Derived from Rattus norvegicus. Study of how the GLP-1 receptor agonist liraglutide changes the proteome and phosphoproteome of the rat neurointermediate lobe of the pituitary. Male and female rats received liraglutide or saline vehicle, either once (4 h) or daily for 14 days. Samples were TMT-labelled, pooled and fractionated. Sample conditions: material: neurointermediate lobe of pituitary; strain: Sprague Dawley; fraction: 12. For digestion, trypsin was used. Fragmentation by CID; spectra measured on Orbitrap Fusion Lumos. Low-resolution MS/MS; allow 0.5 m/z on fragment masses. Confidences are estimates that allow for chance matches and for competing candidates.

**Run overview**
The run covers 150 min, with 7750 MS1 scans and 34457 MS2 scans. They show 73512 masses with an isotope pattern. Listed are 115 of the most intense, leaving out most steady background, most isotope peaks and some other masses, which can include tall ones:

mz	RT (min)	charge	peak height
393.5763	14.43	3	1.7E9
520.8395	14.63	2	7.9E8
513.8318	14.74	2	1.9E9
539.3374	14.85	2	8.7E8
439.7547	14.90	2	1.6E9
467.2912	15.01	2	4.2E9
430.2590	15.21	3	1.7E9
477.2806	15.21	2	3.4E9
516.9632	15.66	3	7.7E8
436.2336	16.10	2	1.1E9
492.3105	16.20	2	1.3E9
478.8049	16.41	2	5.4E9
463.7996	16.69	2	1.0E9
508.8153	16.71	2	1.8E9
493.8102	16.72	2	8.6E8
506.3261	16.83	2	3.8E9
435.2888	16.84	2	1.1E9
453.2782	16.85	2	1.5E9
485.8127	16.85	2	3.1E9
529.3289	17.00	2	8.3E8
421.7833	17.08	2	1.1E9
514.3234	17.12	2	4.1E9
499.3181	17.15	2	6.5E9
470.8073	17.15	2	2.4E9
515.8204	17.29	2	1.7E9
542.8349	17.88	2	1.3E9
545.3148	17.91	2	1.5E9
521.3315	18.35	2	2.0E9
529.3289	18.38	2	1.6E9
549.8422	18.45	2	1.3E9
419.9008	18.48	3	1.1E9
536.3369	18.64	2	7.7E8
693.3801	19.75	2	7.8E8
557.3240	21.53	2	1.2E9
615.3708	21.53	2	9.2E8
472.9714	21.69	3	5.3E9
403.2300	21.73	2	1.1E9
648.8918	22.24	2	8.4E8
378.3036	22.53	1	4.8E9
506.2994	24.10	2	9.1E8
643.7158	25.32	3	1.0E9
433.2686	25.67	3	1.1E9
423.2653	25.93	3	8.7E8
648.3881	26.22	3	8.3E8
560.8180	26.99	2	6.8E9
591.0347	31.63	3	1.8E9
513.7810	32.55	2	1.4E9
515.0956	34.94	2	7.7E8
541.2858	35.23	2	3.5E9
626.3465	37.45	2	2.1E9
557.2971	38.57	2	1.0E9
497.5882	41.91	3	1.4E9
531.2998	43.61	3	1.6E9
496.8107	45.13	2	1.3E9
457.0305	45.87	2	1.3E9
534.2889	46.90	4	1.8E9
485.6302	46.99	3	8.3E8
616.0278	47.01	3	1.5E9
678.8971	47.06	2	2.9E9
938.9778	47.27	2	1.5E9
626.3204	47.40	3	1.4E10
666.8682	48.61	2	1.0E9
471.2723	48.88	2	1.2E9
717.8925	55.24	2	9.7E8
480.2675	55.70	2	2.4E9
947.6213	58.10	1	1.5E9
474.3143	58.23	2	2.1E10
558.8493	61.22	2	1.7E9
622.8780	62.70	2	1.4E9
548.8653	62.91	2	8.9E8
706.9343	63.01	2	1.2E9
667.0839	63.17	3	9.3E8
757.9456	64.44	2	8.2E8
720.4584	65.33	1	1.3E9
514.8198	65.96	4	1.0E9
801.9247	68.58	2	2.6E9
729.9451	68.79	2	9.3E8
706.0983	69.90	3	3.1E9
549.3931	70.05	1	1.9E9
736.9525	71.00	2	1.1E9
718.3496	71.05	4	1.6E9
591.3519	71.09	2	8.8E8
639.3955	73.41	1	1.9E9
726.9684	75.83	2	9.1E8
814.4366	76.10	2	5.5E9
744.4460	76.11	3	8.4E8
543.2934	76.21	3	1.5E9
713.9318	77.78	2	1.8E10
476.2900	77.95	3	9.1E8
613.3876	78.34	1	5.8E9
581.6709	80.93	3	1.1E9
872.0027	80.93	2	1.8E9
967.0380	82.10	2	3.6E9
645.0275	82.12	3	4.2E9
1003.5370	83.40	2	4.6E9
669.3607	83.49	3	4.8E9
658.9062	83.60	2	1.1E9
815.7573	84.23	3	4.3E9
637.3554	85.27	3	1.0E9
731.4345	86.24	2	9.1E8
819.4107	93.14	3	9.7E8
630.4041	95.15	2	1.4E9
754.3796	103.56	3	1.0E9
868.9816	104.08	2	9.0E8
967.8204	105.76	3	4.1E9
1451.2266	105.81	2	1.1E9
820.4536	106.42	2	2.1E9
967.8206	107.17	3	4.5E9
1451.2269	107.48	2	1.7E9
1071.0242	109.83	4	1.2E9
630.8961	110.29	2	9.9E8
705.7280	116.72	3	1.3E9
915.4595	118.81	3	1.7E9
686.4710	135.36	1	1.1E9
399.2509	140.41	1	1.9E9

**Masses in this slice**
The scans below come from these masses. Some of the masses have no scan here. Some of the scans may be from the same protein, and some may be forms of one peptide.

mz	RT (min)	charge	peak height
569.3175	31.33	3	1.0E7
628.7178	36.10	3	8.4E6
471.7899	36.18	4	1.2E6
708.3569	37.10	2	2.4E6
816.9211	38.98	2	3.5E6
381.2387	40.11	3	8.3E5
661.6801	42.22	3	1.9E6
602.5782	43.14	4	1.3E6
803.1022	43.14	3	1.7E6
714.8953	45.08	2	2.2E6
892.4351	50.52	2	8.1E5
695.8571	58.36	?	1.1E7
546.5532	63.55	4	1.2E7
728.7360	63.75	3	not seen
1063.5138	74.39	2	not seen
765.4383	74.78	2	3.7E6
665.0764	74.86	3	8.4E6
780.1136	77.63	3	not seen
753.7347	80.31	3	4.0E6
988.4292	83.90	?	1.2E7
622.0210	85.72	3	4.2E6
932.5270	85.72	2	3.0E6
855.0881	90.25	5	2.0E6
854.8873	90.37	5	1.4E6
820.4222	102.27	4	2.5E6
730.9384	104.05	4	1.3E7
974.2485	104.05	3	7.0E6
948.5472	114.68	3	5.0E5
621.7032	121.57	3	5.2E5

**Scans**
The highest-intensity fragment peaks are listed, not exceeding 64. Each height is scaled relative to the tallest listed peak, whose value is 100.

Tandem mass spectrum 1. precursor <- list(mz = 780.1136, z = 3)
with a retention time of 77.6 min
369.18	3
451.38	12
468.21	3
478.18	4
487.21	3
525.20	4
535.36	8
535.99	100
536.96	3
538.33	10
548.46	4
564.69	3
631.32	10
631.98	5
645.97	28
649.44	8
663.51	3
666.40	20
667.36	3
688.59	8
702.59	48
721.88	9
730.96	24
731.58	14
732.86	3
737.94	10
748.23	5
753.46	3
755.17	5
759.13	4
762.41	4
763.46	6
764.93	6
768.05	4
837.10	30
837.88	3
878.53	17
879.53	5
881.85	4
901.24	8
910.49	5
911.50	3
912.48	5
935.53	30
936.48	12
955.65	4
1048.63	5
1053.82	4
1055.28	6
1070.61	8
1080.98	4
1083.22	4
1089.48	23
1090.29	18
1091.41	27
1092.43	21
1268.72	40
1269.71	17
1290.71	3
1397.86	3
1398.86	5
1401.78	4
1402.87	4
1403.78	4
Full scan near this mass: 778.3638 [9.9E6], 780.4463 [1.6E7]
Candidate peptides:
#1 [TMTpro]-K[TMTpro]AFN[Deamidated]GYLGPDQSK[TMTpro]: 0.98
Fragment ions:
451.38,y1+
538.33,y2+
666.40,y3+
878.53,y5+
935.53,y6+
468.21,y6++
1048.63,y7+
1268.72,y9+
955.65,b3+
1070.61,b4+
535.99,b4++
1290.71,b6+
645.97,b6++
702.59,b7++
730.96,b8++
837.10,b10++
901.24,b11++
649.44,y3-NH3+
763.46,y4-H2O+
721.88,b8-H2O++
667.36,y3+ M+1
879.53,y5+ M+1
936.48,y6+ M+1
1269.71,y9+ M+1

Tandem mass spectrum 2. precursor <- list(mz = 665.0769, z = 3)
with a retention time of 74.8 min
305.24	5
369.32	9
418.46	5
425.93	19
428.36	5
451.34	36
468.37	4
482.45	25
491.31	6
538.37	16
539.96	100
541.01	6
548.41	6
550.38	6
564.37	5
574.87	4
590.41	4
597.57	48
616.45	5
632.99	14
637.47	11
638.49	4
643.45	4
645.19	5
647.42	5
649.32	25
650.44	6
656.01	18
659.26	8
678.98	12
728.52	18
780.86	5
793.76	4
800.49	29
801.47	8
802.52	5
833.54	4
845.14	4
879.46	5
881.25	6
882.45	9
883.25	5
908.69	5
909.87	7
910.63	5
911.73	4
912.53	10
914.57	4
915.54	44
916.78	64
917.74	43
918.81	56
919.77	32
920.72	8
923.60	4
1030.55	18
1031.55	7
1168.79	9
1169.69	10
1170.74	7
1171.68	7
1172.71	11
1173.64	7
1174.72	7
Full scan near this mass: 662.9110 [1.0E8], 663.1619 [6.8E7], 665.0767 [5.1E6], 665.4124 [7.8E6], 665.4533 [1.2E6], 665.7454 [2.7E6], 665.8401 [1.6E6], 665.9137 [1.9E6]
Candidate peptides:
#1 [TMTpro]-K[TMTpro]LIN[Deamidated]DYVSK[TMTpro]: 0.99
Fragment ions:
451.34,y1+
538.37,y2+
637.47,y3+
800.49,y4+
915.54,y5+
1030.55,y6+
369.32,b1++
425.93,b2++
482.45,b3++
539.96,b4++
597.57,b5++
678.98,b6++
728.52,b7++
833.54,b2-NH3+
659.26,prec-H2O+++
638.49,y3+ M+1
801.47,y4+ M+1
1031.55,y6+ M+1

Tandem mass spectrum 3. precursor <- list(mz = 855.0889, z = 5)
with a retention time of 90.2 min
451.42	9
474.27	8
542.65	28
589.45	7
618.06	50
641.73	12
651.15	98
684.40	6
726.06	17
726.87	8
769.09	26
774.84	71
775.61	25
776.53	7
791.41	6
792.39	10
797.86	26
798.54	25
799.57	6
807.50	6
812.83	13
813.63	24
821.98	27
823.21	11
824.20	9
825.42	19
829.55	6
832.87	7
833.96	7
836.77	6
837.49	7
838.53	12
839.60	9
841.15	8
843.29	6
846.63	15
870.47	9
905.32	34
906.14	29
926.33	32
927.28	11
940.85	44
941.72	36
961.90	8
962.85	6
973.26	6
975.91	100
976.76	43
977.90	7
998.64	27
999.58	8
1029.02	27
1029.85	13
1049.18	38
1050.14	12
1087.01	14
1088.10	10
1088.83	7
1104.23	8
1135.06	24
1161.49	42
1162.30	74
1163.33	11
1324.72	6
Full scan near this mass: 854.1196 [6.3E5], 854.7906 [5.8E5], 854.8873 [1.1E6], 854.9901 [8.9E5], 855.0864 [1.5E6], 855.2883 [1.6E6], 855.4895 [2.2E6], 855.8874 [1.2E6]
Candidate peptides:
#1 [TMTpro]-K[TMTpro]K[TMTpro]PTQEPEVPQTDAPSLRPIFGAPLADAVER as its M+1 isotope: 0.70
#2 none of these: 0.30
Fragment ions:
474.27,y4+
589.45,y5+
870.47,y8+
998.64,y10+
542.65,y15+++
905.32,y17++
940.85,y18++
1161.49,y22++
774.84,y22+++
807.50,y23+++
684.40,b4++
926.33,b8++
975.91,b9++
812.83,y15++ or b6++
999.58,y10+ M+1

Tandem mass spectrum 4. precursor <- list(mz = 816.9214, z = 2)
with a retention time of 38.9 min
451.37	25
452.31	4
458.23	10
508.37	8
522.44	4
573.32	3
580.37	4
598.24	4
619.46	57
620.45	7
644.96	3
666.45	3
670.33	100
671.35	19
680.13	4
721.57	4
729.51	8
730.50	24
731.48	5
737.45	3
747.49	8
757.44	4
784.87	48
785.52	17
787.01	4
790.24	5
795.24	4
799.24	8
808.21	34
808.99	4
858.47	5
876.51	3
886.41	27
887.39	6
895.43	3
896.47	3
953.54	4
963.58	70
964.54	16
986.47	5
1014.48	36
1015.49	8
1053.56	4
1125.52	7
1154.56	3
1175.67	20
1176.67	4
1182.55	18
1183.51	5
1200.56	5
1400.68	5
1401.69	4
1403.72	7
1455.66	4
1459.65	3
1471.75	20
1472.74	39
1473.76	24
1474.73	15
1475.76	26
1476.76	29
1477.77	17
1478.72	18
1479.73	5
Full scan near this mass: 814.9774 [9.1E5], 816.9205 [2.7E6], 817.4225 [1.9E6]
Candidate peptides:
#1 [Acetyl]-MQRPDSEQPAK[TMTpro]: 0.99
Fragment ions:
451.37,y1+
522.44,y2+
619.46,y3+
747.49,y4+
876.51,y5+
963.58,y6+
1175.67,y8+
666.45,y9++
458.23,b3+
670.33,b5+
757.44,b6+
886.41,b7+
1014.48,b8+
1182.55,b10+
729.51,y4-H2O+
986.47,a8+
1154.56,a10+
730.50,y4-NH3+ or y10++
808.21,prec-H2O++
452.31,y1+ M+1
620.45,y3+ M+1
671.35,b5+ M+1
887.39,b7+ M+1
964.54,y6+ M+1
1015.49,b8+ M+1
1176.67,y8+ M+1
1183.51,b10+ M+1

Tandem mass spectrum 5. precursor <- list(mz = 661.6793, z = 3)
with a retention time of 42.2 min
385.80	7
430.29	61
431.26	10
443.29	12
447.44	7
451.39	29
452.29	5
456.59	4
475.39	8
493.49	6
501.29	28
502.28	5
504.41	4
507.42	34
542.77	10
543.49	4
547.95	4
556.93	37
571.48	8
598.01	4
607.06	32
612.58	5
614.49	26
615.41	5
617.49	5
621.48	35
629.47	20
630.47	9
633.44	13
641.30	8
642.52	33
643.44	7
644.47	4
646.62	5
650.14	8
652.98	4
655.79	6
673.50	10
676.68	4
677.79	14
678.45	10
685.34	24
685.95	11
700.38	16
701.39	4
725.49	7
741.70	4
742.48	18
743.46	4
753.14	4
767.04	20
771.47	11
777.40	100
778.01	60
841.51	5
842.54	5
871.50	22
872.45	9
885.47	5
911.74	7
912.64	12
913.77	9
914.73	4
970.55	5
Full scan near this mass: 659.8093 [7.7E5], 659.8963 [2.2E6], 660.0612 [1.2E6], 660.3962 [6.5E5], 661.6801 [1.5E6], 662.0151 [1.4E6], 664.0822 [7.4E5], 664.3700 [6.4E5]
Candidate peptides:
#1 [TMTpro]-AAPEPAAGGDAAAQAPSAR: 0.99
Fragment ions:
430.29,y4+
501.29,y5+
629.47,y6+
700.38,y7+
771.47,y8+
447.44,b2+
673.50,b4+
841.51,b6+
912.64,b7+
571.48,b10++
607.06,b11++
642.52,b12++
677.79,b13++
777.40,b15++
633.44,b12-H2O++
431.26,y4+ M+1
502.28,y5+ M+1
630.47,y6+ M+1
701.39,y7+ M+1

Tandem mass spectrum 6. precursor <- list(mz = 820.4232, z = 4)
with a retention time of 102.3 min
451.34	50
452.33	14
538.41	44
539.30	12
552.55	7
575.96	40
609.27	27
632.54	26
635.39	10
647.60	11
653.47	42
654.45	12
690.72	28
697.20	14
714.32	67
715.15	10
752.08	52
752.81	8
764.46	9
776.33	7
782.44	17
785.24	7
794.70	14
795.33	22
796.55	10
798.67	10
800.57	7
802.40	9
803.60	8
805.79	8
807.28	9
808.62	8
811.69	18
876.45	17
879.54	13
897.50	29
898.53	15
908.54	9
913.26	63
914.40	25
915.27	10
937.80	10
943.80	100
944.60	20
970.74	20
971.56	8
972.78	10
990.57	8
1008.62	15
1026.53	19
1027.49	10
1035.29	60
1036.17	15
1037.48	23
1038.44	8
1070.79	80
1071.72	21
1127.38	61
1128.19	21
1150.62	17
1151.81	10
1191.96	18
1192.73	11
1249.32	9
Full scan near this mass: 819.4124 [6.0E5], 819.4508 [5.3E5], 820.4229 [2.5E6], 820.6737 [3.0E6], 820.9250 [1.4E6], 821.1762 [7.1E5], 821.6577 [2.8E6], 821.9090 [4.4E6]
Candidate peptides:
#1 [TMTpro]-FPDEDEILEK[TMTpro]DEALEDEDSK[TMTpro]: 0.99
Fragment ions:
451.34,y1+
538.41,y2+
653.47,y3+
782.44,y4+
897.50,y5+
1026.53,y6+
908.54,b5+
1037.48,b6+
1150.62,b7+
575.96,b7++
913.26,b10++
970.74,b11++
1035.29,b12++
1070.79,b13++
1127.38,b14++
1191.96,b15++
1249.32,b16++
635.39,y3-H2O+
764.46,y4-H2O+
1008.62,y12++ or y6-H2O+
539.30,y2+ M+1
654.45,y3+ M+1
898.53,y5+ M+1
1027.49,y6+ M+1
1038.44,b6+ M+1
1151.81,b7+ M+1

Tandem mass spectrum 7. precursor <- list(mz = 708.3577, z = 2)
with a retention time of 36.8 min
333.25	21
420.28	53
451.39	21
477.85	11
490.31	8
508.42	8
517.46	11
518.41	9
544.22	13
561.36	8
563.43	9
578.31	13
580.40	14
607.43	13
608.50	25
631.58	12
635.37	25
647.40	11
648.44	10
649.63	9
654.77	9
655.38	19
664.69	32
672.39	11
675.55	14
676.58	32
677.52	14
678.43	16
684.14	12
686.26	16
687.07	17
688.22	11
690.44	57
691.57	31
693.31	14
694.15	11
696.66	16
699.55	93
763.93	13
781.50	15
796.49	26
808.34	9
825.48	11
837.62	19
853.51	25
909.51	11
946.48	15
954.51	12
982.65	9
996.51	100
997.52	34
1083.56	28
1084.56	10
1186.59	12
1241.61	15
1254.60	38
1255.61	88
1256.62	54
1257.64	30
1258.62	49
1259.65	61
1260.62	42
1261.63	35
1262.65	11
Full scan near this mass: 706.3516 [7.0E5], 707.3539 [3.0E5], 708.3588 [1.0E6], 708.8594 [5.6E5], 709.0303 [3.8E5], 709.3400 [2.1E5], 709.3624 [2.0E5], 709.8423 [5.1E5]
Candidate peptides:
#1 [TMTpro]-DSQAFTESAR: 0.99
Fragment ions:
333.25,y3+
563.43,y5+
781.50,y7+
909.51,y8+
996.51,y9+
420.28,b1+
635.37,b3+
853.51,b5+
954.51,b6+
1083.56,b7+
1241.61,b9+
693.31,y6-NH3+
607.43,a3+
678.43,a4+
825.48,a5+
699.55,prec-H2O++
997.52,y9+ M+1
1084.56,b7+ M+1

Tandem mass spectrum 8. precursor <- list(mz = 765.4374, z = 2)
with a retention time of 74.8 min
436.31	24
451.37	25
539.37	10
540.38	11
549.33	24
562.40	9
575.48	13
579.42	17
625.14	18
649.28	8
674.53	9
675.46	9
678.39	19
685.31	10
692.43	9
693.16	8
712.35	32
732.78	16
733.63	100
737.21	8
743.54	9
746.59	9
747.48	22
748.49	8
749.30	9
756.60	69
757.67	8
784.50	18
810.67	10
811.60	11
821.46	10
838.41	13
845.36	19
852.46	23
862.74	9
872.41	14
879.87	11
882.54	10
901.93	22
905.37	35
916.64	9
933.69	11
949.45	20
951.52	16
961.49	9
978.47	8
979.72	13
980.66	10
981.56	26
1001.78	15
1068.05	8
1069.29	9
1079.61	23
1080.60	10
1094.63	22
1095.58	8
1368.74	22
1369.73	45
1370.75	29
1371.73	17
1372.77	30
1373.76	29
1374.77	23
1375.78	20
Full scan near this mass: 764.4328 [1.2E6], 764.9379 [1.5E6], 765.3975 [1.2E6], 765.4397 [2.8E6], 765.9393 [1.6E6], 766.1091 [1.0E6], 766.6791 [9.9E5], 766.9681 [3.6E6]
Candidate peptides:
#1 [TMTpro]-MIEC[Carbamidomethyl]IQK[TMTpro]: 0.99
Fragment ions:
451.37,y1+
579.42,y2+
692.43,y3+
852.46,y4+
981.56,y5+
1094.63,y6+
436.31,b1+
549.33,b2+
678.39,b3+
838.41,b4+
951.52,b5+
1079.61,b6+
562.40,y2-NH3+
674.53,y3-H2O+
675.46,y3-NH3+
756.60,prec-H2O++
1080.60,b6+ M+1
1095.58,y6+ M+1

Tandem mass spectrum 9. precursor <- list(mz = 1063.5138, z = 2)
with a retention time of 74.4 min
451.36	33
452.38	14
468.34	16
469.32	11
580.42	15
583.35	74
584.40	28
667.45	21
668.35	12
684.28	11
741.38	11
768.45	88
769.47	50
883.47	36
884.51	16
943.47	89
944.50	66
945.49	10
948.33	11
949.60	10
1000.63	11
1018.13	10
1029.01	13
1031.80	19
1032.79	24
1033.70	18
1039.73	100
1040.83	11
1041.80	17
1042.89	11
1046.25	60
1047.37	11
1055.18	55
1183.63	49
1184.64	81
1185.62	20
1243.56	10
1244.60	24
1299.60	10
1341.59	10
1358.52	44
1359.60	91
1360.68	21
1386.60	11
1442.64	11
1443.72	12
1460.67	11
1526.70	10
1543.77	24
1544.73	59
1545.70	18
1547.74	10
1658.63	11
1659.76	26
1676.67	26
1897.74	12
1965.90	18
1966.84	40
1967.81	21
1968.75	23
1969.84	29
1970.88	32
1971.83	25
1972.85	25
Candidate peptides:
#1 [TMTpro]-YDTGSDNWDTSEK[TMTpro]: 0.99
Fragment ions:
451.36,y1+
580.42,y2+
667.45,y3+
768.45,y4+
883.47,y5+
1183.63,y7+
1543.77,y11+
468.34,b1+
583.35,b2+
741.38,b4+
943.47,b6+
1243.56,b8+
1358.52,b9+
1526.70,y11-NH3+
1341.59,b9-NH3+
684.28,b3+ or y9-H2O++
1442.64,y10+ or b10-NH3+
1658.63,b12-NH3+ or y12+
452.38,y1+ M+1
584.40,b2+ M+1
769.47,y4+ M+1
884.51,y5+ M+1
944.50,b6+ M+1

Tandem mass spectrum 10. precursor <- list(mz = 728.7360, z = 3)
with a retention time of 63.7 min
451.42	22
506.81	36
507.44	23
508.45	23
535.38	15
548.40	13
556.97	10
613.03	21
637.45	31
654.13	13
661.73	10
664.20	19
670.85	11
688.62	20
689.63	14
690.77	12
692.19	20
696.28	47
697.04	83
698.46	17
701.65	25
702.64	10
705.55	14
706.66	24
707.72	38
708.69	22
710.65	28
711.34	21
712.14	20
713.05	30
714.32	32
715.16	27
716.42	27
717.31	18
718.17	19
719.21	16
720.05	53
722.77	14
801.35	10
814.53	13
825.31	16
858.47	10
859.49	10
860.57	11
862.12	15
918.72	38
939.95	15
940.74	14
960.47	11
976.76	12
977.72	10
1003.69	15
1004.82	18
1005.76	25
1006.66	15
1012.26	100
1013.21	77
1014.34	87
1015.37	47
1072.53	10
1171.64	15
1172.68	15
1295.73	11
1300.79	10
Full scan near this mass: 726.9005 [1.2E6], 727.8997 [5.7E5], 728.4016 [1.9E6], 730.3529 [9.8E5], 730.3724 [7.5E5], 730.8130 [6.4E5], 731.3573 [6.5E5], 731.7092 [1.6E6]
Candidate peptides:
#1 [TMTpro]-C[Carbamidomethyl]K[TMTpro]DVLTGHEFNVR as its M+1 isotope: 0.99
Fragment ions:
535.38,y4+
664.20,y5+
801.35,y6+
858.47,y7+
1072.53,y9+
1171.64,y10+
506.81,b3++
613.03,b5++
692.19,b7++
825.31,b9++
637.45,b11+++

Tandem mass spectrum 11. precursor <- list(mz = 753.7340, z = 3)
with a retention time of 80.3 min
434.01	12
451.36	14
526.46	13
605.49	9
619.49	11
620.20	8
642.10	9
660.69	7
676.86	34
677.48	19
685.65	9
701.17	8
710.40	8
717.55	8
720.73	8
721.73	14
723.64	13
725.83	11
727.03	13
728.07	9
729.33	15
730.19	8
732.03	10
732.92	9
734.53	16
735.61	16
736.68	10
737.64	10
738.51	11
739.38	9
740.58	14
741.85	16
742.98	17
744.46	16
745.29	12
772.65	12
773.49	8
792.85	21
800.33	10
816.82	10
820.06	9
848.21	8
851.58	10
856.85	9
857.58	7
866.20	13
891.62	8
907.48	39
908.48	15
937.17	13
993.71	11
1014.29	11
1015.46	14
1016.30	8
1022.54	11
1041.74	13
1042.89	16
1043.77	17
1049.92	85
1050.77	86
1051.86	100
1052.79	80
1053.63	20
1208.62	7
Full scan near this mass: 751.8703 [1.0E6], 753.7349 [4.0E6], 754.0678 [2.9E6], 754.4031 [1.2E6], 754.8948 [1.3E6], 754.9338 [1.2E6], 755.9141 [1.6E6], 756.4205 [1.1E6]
Candidate peptides:
#1 [TMTpro]-K[TMTpro]EGQWDC[Carbamidomethyl]SIC[Carbamidomethyl]LVR: 0.99
Fragment ions:
907.48,y7+
1022.54,y8+
1208.62,y9+
434.01,b2++
1051.86,b4+
526.46,b4++
619.49,b5++
676.86,b6++
800.33,b8++
856.85,b9++
937.17,b10++
993.71,b11++
848.21,b9-H2O++
908.48,y7+ M+1
1052.79,b4+ M+1

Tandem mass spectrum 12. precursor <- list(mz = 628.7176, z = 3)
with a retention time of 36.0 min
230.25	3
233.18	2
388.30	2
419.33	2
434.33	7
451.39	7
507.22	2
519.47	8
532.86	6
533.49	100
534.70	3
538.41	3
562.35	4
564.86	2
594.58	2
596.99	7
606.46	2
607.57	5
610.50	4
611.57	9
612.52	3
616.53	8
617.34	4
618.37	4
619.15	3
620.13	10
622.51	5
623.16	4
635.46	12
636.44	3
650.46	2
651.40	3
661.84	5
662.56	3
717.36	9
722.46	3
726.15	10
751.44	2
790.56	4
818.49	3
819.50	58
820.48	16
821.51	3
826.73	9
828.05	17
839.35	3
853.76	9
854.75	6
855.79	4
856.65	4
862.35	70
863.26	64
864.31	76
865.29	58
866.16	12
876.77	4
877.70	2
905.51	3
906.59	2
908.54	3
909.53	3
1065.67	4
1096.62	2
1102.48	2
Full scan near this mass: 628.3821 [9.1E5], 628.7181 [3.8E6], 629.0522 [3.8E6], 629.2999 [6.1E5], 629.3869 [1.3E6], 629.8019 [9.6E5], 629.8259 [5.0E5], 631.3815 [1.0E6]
Candidate peptides:
#1 [TMTpro]-EQAK[TMTpro]PSPSK[TMTpro]: 0.99
Fragment ions:
451.39,y1+
538.41,y2+
635.46,y3+
722.46,y4+
819.50,y5+
726.15,y8++
562.35,b2+
1065.67,b4+
533.49,b4++
616.53,b6-H2O++ or b3-NH3+
717.36,b8++ or y8-H2O++
636.44,y3+ M+1
820.48,y5+ M+1

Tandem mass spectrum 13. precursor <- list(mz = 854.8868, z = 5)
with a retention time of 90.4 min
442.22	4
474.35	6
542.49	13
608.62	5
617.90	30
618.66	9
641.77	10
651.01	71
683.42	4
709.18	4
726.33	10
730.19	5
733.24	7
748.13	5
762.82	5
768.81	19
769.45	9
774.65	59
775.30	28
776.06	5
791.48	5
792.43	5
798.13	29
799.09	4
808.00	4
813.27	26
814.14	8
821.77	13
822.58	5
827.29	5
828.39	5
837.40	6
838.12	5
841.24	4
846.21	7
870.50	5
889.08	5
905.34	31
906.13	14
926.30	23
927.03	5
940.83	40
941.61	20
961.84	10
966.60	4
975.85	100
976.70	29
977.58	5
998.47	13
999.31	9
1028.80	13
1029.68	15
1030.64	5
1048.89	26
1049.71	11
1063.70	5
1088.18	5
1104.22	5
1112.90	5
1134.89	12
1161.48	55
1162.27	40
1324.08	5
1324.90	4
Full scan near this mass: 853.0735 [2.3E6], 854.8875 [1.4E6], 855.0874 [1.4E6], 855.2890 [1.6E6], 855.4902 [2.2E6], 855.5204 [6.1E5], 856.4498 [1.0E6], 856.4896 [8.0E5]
Candidate peptides:
#1 [TMTpro]-K[TMTpro]K[TMTpro]PTQEPEVPQTDAPSLRPIFGAPLADAVER: 0.90
Fragment ions:
474.35,y4+
870.50,y8+
998.47,y10+
542.49,y15+++
905.34,y17++
940.83,y18++
1048.89,y20++
1161.48,y22++
774.65,y22+++
926.30,b8++
975.85,b9++
1088.18,b11++
813.27,y15++ or b6++
999.31,y10+ M+1

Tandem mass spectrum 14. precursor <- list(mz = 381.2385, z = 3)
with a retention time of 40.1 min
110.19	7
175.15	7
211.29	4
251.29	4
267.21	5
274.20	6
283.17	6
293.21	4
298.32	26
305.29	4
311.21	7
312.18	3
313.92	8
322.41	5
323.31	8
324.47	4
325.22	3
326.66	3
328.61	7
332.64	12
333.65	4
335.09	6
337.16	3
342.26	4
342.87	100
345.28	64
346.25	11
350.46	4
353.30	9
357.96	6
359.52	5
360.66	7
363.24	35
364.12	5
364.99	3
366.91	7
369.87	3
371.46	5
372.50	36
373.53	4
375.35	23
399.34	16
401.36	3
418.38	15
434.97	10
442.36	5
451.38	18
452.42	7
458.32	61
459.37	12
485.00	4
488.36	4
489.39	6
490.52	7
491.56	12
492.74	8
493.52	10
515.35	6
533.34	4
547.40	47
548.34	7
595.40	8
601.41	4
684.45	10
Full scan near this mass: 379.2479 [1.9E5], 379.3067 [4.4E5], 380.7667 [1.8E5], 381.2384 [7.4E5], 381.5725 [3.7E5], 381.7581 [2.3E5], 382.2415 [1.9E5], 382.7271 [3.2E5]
Candidate peptides:
#1 [TMTpro]-IEHLAVR: 0.95
#2 [TMTpro]-LEHLAVR: 0.05
Leucine and isoleucine cannot be told apart here.
Fragment ions (first sequence):
175.15,y1+
274.20,y2+
345.28,y3+
458.32,y4+
595.40,y5+
298.32,y5++
418.38,b1+
547.40,b2+
684.45,b3+
342.87,b3++
399.34,b4++
434.97,b5++
375.35,prec-H2O+++
110.19,Imm-H
459.37,y4+ M+1
548.34,b2+ M+1

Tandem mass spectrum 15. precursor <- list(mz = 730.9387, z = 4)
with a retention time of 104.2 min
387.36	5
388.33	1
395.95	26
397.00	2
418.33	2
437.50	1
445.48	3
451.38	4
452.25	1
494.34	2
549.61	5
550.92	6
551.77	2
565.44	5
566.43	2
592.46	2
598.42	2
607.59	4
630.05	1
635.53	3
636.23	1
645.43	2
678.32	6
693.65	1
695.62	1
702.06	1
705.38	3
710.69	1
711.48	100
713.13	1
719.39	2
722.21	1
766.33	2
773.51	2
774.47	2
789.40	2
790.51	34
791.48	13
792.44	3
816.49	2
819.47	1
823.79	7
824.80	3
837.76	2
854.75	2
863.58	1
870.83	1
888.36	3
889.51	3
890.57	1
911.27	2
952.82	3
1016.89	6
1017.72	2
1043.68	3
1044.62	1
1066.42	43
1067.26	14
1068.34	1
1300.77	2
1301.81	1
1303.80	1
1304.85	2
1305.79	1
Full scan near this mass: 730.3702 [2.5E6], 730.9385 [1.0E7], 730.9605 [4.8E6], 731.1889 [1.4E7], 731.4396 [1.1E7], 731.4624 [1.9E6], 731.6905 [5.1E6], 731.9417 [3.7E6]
Candidate peptides:
#1 [TMTpro]-DQLIVNLLK[TMTpro]EEQVPQNK[TMTpro]: 0.99
Fragment ions:
451.38,y1+
565.44,y2+
790.51,y4+
395.95,y4++
445.48,y5++
550.92,b7++
607.59,b8++
823.79,b9++
888.36,b10++
952.82,b11++
1016.89,b12++
1066.42,b13++
598.42,b8-H2O++
452.25,y1+ M+1
566.43,y2+ M+1
791.48,y4+ M+1

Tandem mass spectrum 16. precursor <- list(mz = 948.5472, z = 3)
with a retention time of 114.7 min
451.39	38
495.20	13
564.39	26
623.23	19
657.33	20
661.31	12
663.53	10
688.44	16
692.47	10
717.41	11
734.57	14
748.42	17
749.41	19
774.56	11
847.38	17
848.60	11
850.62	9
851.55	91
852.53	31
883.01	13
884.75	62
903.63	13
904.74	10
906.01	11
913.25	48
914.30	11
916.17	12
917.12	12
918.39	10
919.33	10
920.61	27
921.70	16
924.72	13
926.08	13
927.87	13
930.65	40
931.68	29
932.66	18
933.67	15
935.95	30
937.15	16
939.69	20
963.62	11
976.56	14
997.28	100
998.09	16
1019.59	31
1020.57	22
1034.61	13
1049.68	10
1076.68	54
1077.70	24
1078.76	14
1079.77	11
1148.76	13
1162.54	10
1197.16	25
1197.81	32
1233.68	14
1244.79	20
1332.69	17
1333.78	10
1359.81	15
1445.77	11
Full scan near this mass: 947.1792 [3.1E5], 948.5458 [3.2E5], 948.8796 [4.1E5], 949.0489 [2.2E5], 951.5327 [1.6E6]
Candidate peptides:
#1 [TMTpro]-LAQAYPAGPPTLDPINDLQLK[TMTpro]: 0.99
Fragment ions:
451.39,y1+
564.39,y2+
692.47,y3+
920.61,y5+
1034.61,y6+
1244.79,y8+
1359.81,y9+
884.75,y13++
913.25,y14++
997.28,y16++
688.44,b4+
851.55,b5+
1019.59,b7+
1197.16,b20++
903.63,y5-NH3+
930.65,b6-H2O+
1076.68,b8+ or b18++
852.53,b5+ M+1
921.70,y5+ M+1
931.68,b6-H2O+ M+1
1020.57,b7+ M+1

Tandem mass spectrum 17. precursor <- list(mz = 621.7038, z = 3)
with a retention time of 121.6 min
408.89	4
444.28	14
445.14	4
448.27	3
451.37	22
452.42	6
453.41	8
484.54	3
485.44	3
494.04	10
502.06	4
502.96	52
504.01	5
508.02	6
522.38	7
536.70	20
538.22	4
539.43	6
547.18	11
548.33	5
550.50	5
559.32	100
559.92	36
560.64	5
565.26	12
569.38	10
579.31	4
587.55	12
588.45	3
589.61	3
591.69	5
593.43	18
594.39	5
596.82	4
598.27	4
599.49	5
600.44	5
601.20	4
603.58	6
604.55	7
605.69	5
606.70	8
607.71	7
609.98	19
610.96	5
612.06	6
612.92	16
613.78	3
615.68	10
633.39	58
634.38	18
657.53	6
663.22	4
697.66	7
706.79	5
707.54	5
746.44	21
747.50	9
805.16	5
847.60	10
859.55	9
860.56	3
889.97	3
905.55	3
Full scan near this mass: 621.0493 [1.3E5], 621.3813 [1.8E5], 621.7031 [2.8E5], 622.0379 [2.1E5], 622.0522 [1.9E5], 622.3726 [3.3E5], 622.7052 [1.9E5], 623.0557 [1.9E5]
Candidate peptides:
#1 [TMTpro]-SEILSAVLIPLTM[Oxidation]R: 0.99
Fragment ions:
633.39,y5+
746.44,y6+
859.55,y7+
905.55,b6+
502.96,b7++
494.04,b7-H2O++
559.32,b8++ or y10++
860.56,y7+ M+1

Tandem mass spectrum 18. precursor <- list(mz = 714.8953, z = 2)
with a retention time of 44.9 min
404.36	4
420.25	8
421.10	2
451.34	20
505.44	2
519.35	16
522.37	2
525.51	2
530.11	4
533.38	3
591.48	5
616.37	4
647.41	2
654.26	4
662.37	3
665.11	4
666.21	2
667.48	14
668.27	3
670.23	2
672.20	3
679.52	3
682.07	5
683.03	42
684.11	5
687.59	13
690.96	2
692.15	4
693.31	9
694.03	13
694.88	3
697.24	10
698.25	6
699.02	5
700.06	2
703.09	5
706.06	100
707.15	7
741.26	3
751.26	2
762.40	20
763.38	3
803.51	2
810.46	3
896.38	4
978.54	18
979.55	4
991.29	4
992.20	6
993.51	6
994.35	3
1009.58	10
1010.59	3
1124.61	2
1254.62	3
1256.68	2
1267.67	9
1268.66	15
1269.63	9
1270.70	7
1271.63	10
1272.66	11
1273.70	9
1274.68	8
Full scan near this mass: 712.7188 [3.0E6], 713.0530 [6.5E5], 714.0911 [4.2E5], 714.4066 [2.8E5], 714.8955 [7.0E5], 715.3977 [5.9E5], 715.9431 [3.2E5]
Candidate peptides:
#1 [TMTpro]-DLNDTDK[TMTpro]: 0.90
Fragment ions:
451.34,y1+
667.48,y3+
1009.58,y6+
420.25,b1+
533.38,b2+
647.41,b3+
762.40,b4+
978.54,b6+
706.06,prec-H2O++
421.10,b1+ M+1
763.38,b4+ M+1
979.55,b6+ M+1
1010.59,y6+ M+1

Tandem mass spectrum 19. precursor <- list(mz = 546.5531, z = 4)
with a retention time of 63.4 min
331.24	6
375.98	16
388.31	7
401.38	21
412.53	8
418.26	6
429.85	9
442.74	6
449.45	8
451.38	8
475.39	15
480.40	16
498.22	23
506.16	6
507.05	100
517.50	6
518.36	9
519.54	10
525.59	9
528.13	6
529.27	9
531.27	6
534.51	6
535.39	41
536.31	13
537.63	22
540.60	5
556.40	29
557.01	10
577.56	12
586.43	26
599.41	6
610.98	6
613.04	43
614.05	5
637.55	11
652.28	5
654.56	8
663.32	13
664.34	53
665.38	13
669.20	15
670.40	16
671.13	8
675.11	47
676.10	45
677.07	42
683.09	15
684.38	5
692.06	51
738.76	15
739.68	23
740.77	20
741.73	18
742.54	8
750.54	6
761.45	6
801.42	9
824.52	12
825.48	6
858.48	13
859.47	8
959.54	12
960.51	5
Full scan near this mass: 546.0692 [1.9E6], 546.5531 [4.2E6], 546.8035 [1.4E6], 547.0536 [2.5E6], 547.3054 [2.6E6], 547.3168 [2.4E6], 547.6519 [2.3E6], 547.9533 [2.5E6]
Candidate peptides:
#1 [TMTpro]-C[Carbamidomethyl]K[TMTpro]DVLTGHEFNVR: 0.99
Fragment ions:
388.31,y3+
535.39,y4+
664.34,y5+
801.42,y6+
401.38,y6++
858.48,y7+
959.54,y8+
480.40,y8++
586.43,y10++
449.45,b2++
507.05,b3++
556.40,b4++
613.04,b5++
663.32,b6++
692.06,b7++
637.55,b11+++
518.36,y4-NH3+
683.09,b7-H2O++
429.85,y7++ or y11+++
536.31,y4+ M+1
665.38,y5+ M+1
859.47,y7+ M+1
960.51,y8+ M+1

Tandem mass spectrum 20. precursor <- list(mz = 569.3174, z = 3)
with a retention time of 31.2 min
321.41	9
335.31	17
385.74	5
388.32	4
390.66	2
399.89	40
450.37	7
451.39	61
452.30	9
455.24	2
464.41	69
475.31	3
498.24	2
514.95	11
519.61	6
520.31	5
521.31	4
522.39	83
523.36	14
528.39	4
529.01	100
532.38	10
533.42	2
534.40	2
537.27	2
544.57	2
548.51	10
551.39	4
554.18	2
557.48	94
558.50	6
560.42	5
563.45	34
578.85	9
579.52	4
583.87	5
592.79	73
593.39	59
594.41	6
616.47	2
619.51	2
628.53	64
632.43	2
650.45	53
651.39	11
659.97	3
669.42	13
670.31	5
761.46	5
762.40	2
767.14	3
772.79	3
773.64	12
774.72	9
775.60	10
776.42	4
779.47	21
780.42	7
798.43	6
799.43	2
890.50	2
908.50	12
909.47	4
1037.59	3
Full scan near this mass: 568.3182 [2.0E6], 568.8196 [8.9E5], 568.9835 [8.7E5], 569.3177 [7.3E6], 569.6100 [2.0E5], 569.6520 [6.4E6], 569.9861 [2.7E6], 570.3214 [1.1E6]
Candidate peptides:
#1 [TMTpro]-GIGHEEEGAAK[TMTpro]: 0.99
Fragment ions:
451.39,y1+
522.39,y2+
593.39,y3+
650.45,y4+
779.47,y5+
908.50,y6+
1037.59,y7+
475.31,b2+
532.38,b3+
669.42,b4+
335.31,b4++
798.43,b5+
399.89,b5++
464.41,b6++
529.01,b7++
557.48,b8++
592.79,b9++
628.53,b10++
632.43,y4-H2O+
761.46,y5-H2O+
890.50,y6-H2O+
578.85,y8-H2O++
548.51,b8-H2O++
563.45,prec-H2O+++
452.30,y1+ M+1
523.36,y2+ M+1
533.42,b3+ M+1
594.41,y3+ M+1
670.31,b4+ M+1
762.40,y5-H2O+ M+1
799.43,b5+ M+1

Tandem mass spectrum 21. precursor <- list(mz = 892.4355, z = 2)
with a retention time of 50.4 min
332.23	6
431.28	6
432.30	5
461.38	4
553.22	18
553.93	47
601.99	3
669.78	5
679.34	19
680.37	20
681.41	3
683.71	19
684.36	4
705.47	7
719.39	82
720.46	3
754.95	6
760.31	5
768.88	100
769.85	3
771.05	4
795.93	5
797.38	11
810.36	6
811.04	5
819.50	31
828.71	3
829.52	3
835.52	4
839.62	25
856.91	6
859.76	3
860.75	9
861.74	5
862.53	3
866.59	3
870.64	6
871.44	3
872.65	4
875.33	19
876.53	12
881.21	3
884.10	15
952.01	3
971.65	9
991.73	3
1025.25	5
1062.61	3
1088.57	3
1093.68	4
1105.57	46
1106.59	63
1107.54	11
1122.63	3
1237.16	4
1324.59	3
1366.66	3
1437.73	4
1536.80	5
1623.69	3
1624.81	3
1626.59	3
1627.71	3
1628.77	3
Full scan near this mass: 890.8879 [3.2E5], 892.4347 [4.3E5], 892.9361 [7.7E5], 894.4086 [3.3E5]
Candidate peptides: unidentified

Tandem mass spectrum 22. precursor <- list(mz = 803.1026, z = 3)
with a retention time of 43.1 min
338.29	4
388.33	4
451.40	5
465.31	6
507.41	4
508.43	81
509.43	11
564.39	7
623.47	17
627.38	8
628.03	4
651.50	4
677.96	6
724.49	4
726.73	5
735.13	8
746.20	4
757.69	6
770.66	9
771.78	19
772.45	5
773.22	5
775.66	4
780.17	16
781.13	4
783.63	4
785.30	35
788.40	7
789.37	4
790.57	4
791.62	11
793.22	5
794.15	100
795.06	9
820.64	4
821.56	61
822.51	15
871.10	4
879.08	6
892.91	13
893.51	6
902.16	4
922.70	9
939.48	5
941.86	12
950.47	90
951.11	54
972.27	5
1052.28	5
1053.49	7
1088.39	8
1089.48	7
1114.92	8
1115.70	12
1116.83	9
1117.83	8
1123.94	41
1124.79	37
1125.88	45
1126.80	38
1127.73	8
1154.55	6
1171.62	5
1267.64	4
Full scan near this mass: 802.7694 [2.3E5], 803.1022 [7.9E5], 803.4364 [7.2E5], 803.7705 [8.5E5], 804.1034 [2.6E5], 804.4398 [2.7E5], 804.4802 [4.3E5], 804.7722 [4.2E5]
Candidate peptides:
#1 [TMTpro]-C[Carbamidomethyl]VSC[Carbamidomethyl]QNTK[TMTpro]PTN[Deamidated]GK[TMTpro]: 0.99
Fragment ions:
451.40,y1+
508.43,y2+
623.47,y3+
724.49,y4+
821.56,y5+
627.38,y6++
677.96,y7++
735.13,y8++
879.08,y10++
922.70,y11++
972.27,y12++
465.31,b1+
564.39,b2+
651.50,b3+
939.48,b5+
1053.49,b6+
1154.55,b7+
794.15,b8++
892.91,b10++
950.47,b11++
509.43,y2+ M+1
822.51,y5+ M+1

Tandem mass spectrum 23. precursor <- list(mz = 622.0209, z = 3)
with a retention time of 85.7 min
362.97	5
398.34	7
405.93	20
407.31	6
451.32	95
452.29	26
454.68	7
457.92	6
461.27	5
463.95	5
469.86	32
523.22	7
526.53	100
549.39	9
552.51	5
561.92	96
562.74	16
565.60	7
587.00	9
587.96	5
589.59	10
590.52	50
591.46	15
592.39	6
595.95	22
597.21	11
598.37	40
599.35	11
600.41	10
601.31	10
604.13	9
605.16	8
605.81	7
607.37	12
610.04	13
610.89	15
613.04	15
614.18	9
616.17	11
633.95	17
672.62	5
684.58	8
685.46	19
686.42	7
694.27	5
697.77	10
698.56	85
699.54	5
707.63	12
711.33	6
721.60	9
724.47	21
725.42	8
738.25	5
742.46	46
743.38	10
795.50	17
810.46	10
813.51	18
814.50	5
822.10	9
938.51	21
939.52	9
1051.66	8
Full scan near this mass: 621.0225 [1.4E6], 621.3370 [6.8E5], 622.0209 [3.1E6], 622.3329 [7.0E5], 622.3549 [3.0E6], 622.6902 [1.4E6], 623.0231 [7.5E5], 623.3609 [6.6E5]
Candidate peptides:
#1 [TMTpro]-YENVQIAGSFK[TMTpro]: 0.99
Fragment ions:
451.32,y1+
598.37,y2+
685.46,y3+
742.46,y4+
813.51,y5+
407.31,y5++
463.95,y6++
597.21,b2+
711.33,b3+
810.46,b4+
938.51,b5+
469.86,b5++
1051.66,b6+
526.53,b6++
561.92,b7++
590.52,b8++
633.95,b9++
707.63,b10++
724.47,y4-H2O+
795.50,y5-H2O+
398.34,y5-H2O++
694.27,b3-NH3+
698.56,b10-H2O++ or y10++
616.17,prec-H2O+++
452.29,y1+ M+1
599.35,y2+ M+1
686.42,y3+ M+1
743.38,y4+ M+1
814.50,y5+ M+1
939.52,b5+ M+1

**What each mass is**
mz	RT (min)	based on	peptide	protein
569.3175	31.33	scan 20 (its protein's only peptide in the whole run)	[TMTpro]-GIGHEEEGAAK[TMTpro]	Interferon-gamma-inducible GTPase Ifgga1 protein (Q4V797) (rests on one peptide)
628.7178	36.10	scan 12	[TMTpro]-EQAK[TMTpro]PSPSK[TMTpro]	Ralbp1
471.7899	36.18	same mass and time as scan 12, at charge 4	[TMTpro]-EQAK[TMTpro]PSPSK[TMTpro]	Ralbp1
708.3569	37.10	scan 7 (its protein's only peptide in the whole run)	[TMTpro]-DSQAFTESAR	Mcm3ap (rests on one peptide)
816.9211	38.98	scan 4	[Acetyl]-MQRPDSEQPAK[TMTpro]	Samhd1
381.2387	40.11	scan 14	[TMTpro]-IEHLAVR	Ranbp2
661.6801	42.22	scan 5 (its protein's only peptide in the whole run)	[TMTpro]-AAPEPAAGGDAAAQAPSAR	Crls1 (rests on one peptide)
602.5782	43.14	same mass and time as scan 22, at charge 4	[TMTpro]-C[Carbamidomethyl]VSC[Carbamidomethyl]QNTK[TMTpro]PTN[Deamidated]GK[TMTpro]	Ranbp2
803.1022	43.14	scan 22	[TMTpro]-C[Carbamidomethyl]VSC[Carbamidomethyl]QNTK[TMTpro]PTN[Deamidated]GK[TMTpro]	Ranbp2
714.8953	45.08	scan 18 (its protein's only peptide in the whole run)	[TMTpro]-DLNDTDK[TMTpro]	Akap13 (rests on one peptide)
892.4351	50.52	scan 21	no label	-
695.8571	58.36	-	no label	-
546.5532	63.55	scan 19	[TMTpro]-C[Carbamidomethyl]K[TMTpro]DVLTGHEFNVR	Gpd2
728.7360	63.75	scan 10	[TMTpro]-C[Carbamidomethyl]K[TMTpro]DVLTGHEFNVR as its M+1 isotope	Gpd2
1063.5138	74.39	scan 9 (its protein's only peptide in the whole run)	[TMTpro]-YDTGSDNWDTSEK[TMTpro]	Inpp5b (rests on one peptide)
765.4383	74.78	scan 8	[TMTpro]-MIEC[Carbamidomethyl]IQK[TMTpro]	Samhd1
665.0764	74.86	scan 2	[TMTpro]-K[TMTpro]LIN[Deamidated]DYVSK[TMTpro]	Serpina3n
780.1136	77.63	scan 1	[TMTpro]-K[TMTpro]AFN[Deamidated]GYLGPDQSK[TMTpro]	Esd
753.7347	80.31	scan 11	[TMTpro]-K[TMTpro]EGQWDC[Carbamidomethyl]SIC[Carbamidomethyl]LVR	Ranbp2
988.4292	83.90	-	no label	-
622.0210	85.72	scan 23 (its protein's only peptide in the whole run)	[TMTpro]-YENVQIAGSFK[TMTpro]	Sdsl (rests on one peptide)
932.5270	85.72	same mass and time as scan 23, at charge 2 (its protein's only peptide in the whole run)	[TMTpro]-YENVQIAGSFK[TMTpro]	Sdsl (rests on one peptide)
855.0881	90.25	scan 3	[TMTpro]-K[TMTpro]K[TMTpro]PTQEPEVPQTDAPSLRPIFGAPLADAVER as its M+1 isotope (uncertain)	Ralbp1, if the peptide is right
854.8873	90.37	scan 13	[TMTpro]-K[TMTpro]K[TMTpro]PTQEPEVPQTDAPSLRPIFGAPLADAVER	Ralbp1
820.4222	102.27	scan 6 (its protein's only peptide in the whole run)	[TMTpro]-FPDEDEILEK[TMTpro]DEALEDEDSK[TMTpro]	Eif2s2 (rests on one peptide)
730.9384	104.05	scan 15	[TMTpro]-DQLIVNLLK[TMTpro]EEQVPQNK[TMTpro]	Ldha
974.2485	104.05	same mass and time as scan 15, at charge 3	[TMTpro]-DQLIVNLLK[TMTpro]EEQVPQNK[TMTpro]	Ldha
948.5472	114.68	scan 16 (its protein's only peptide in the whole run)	[TMTpro]-LAQAYPAGPPTLDPINDLQLK[TMTpro]	Skic2 (rests on one peptide)
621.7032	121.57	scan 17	[TMTpro]-SEILSAVLIPLTM[Oxidation]R	Fto

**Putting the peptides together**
- Scans 4 and 8: 2 peptides of Deoxynucleoside triphosphate triphosphohydrolase SAMHD1 (Samhd1, D3Z898). These scans cover residues 1-11 and 99-105 of its 620 residues.
- Scans 11, 14 and 22: 3 peptides of E3 SUMO-protein ligase RanBP2 (Ranbp2, A0A8I5YC36). These scans cover residues 1366-1378, 1473-1485 and 2291-2297 of its 3114 residues.
- Scans 12 and 13: 2 peptides of RalA-binding protein 1 (Ralbp1, A0A9K3Y7X7). These scans cover residues 170-200 and 632-640 of its 647 residues. Scan 3 may belong here too.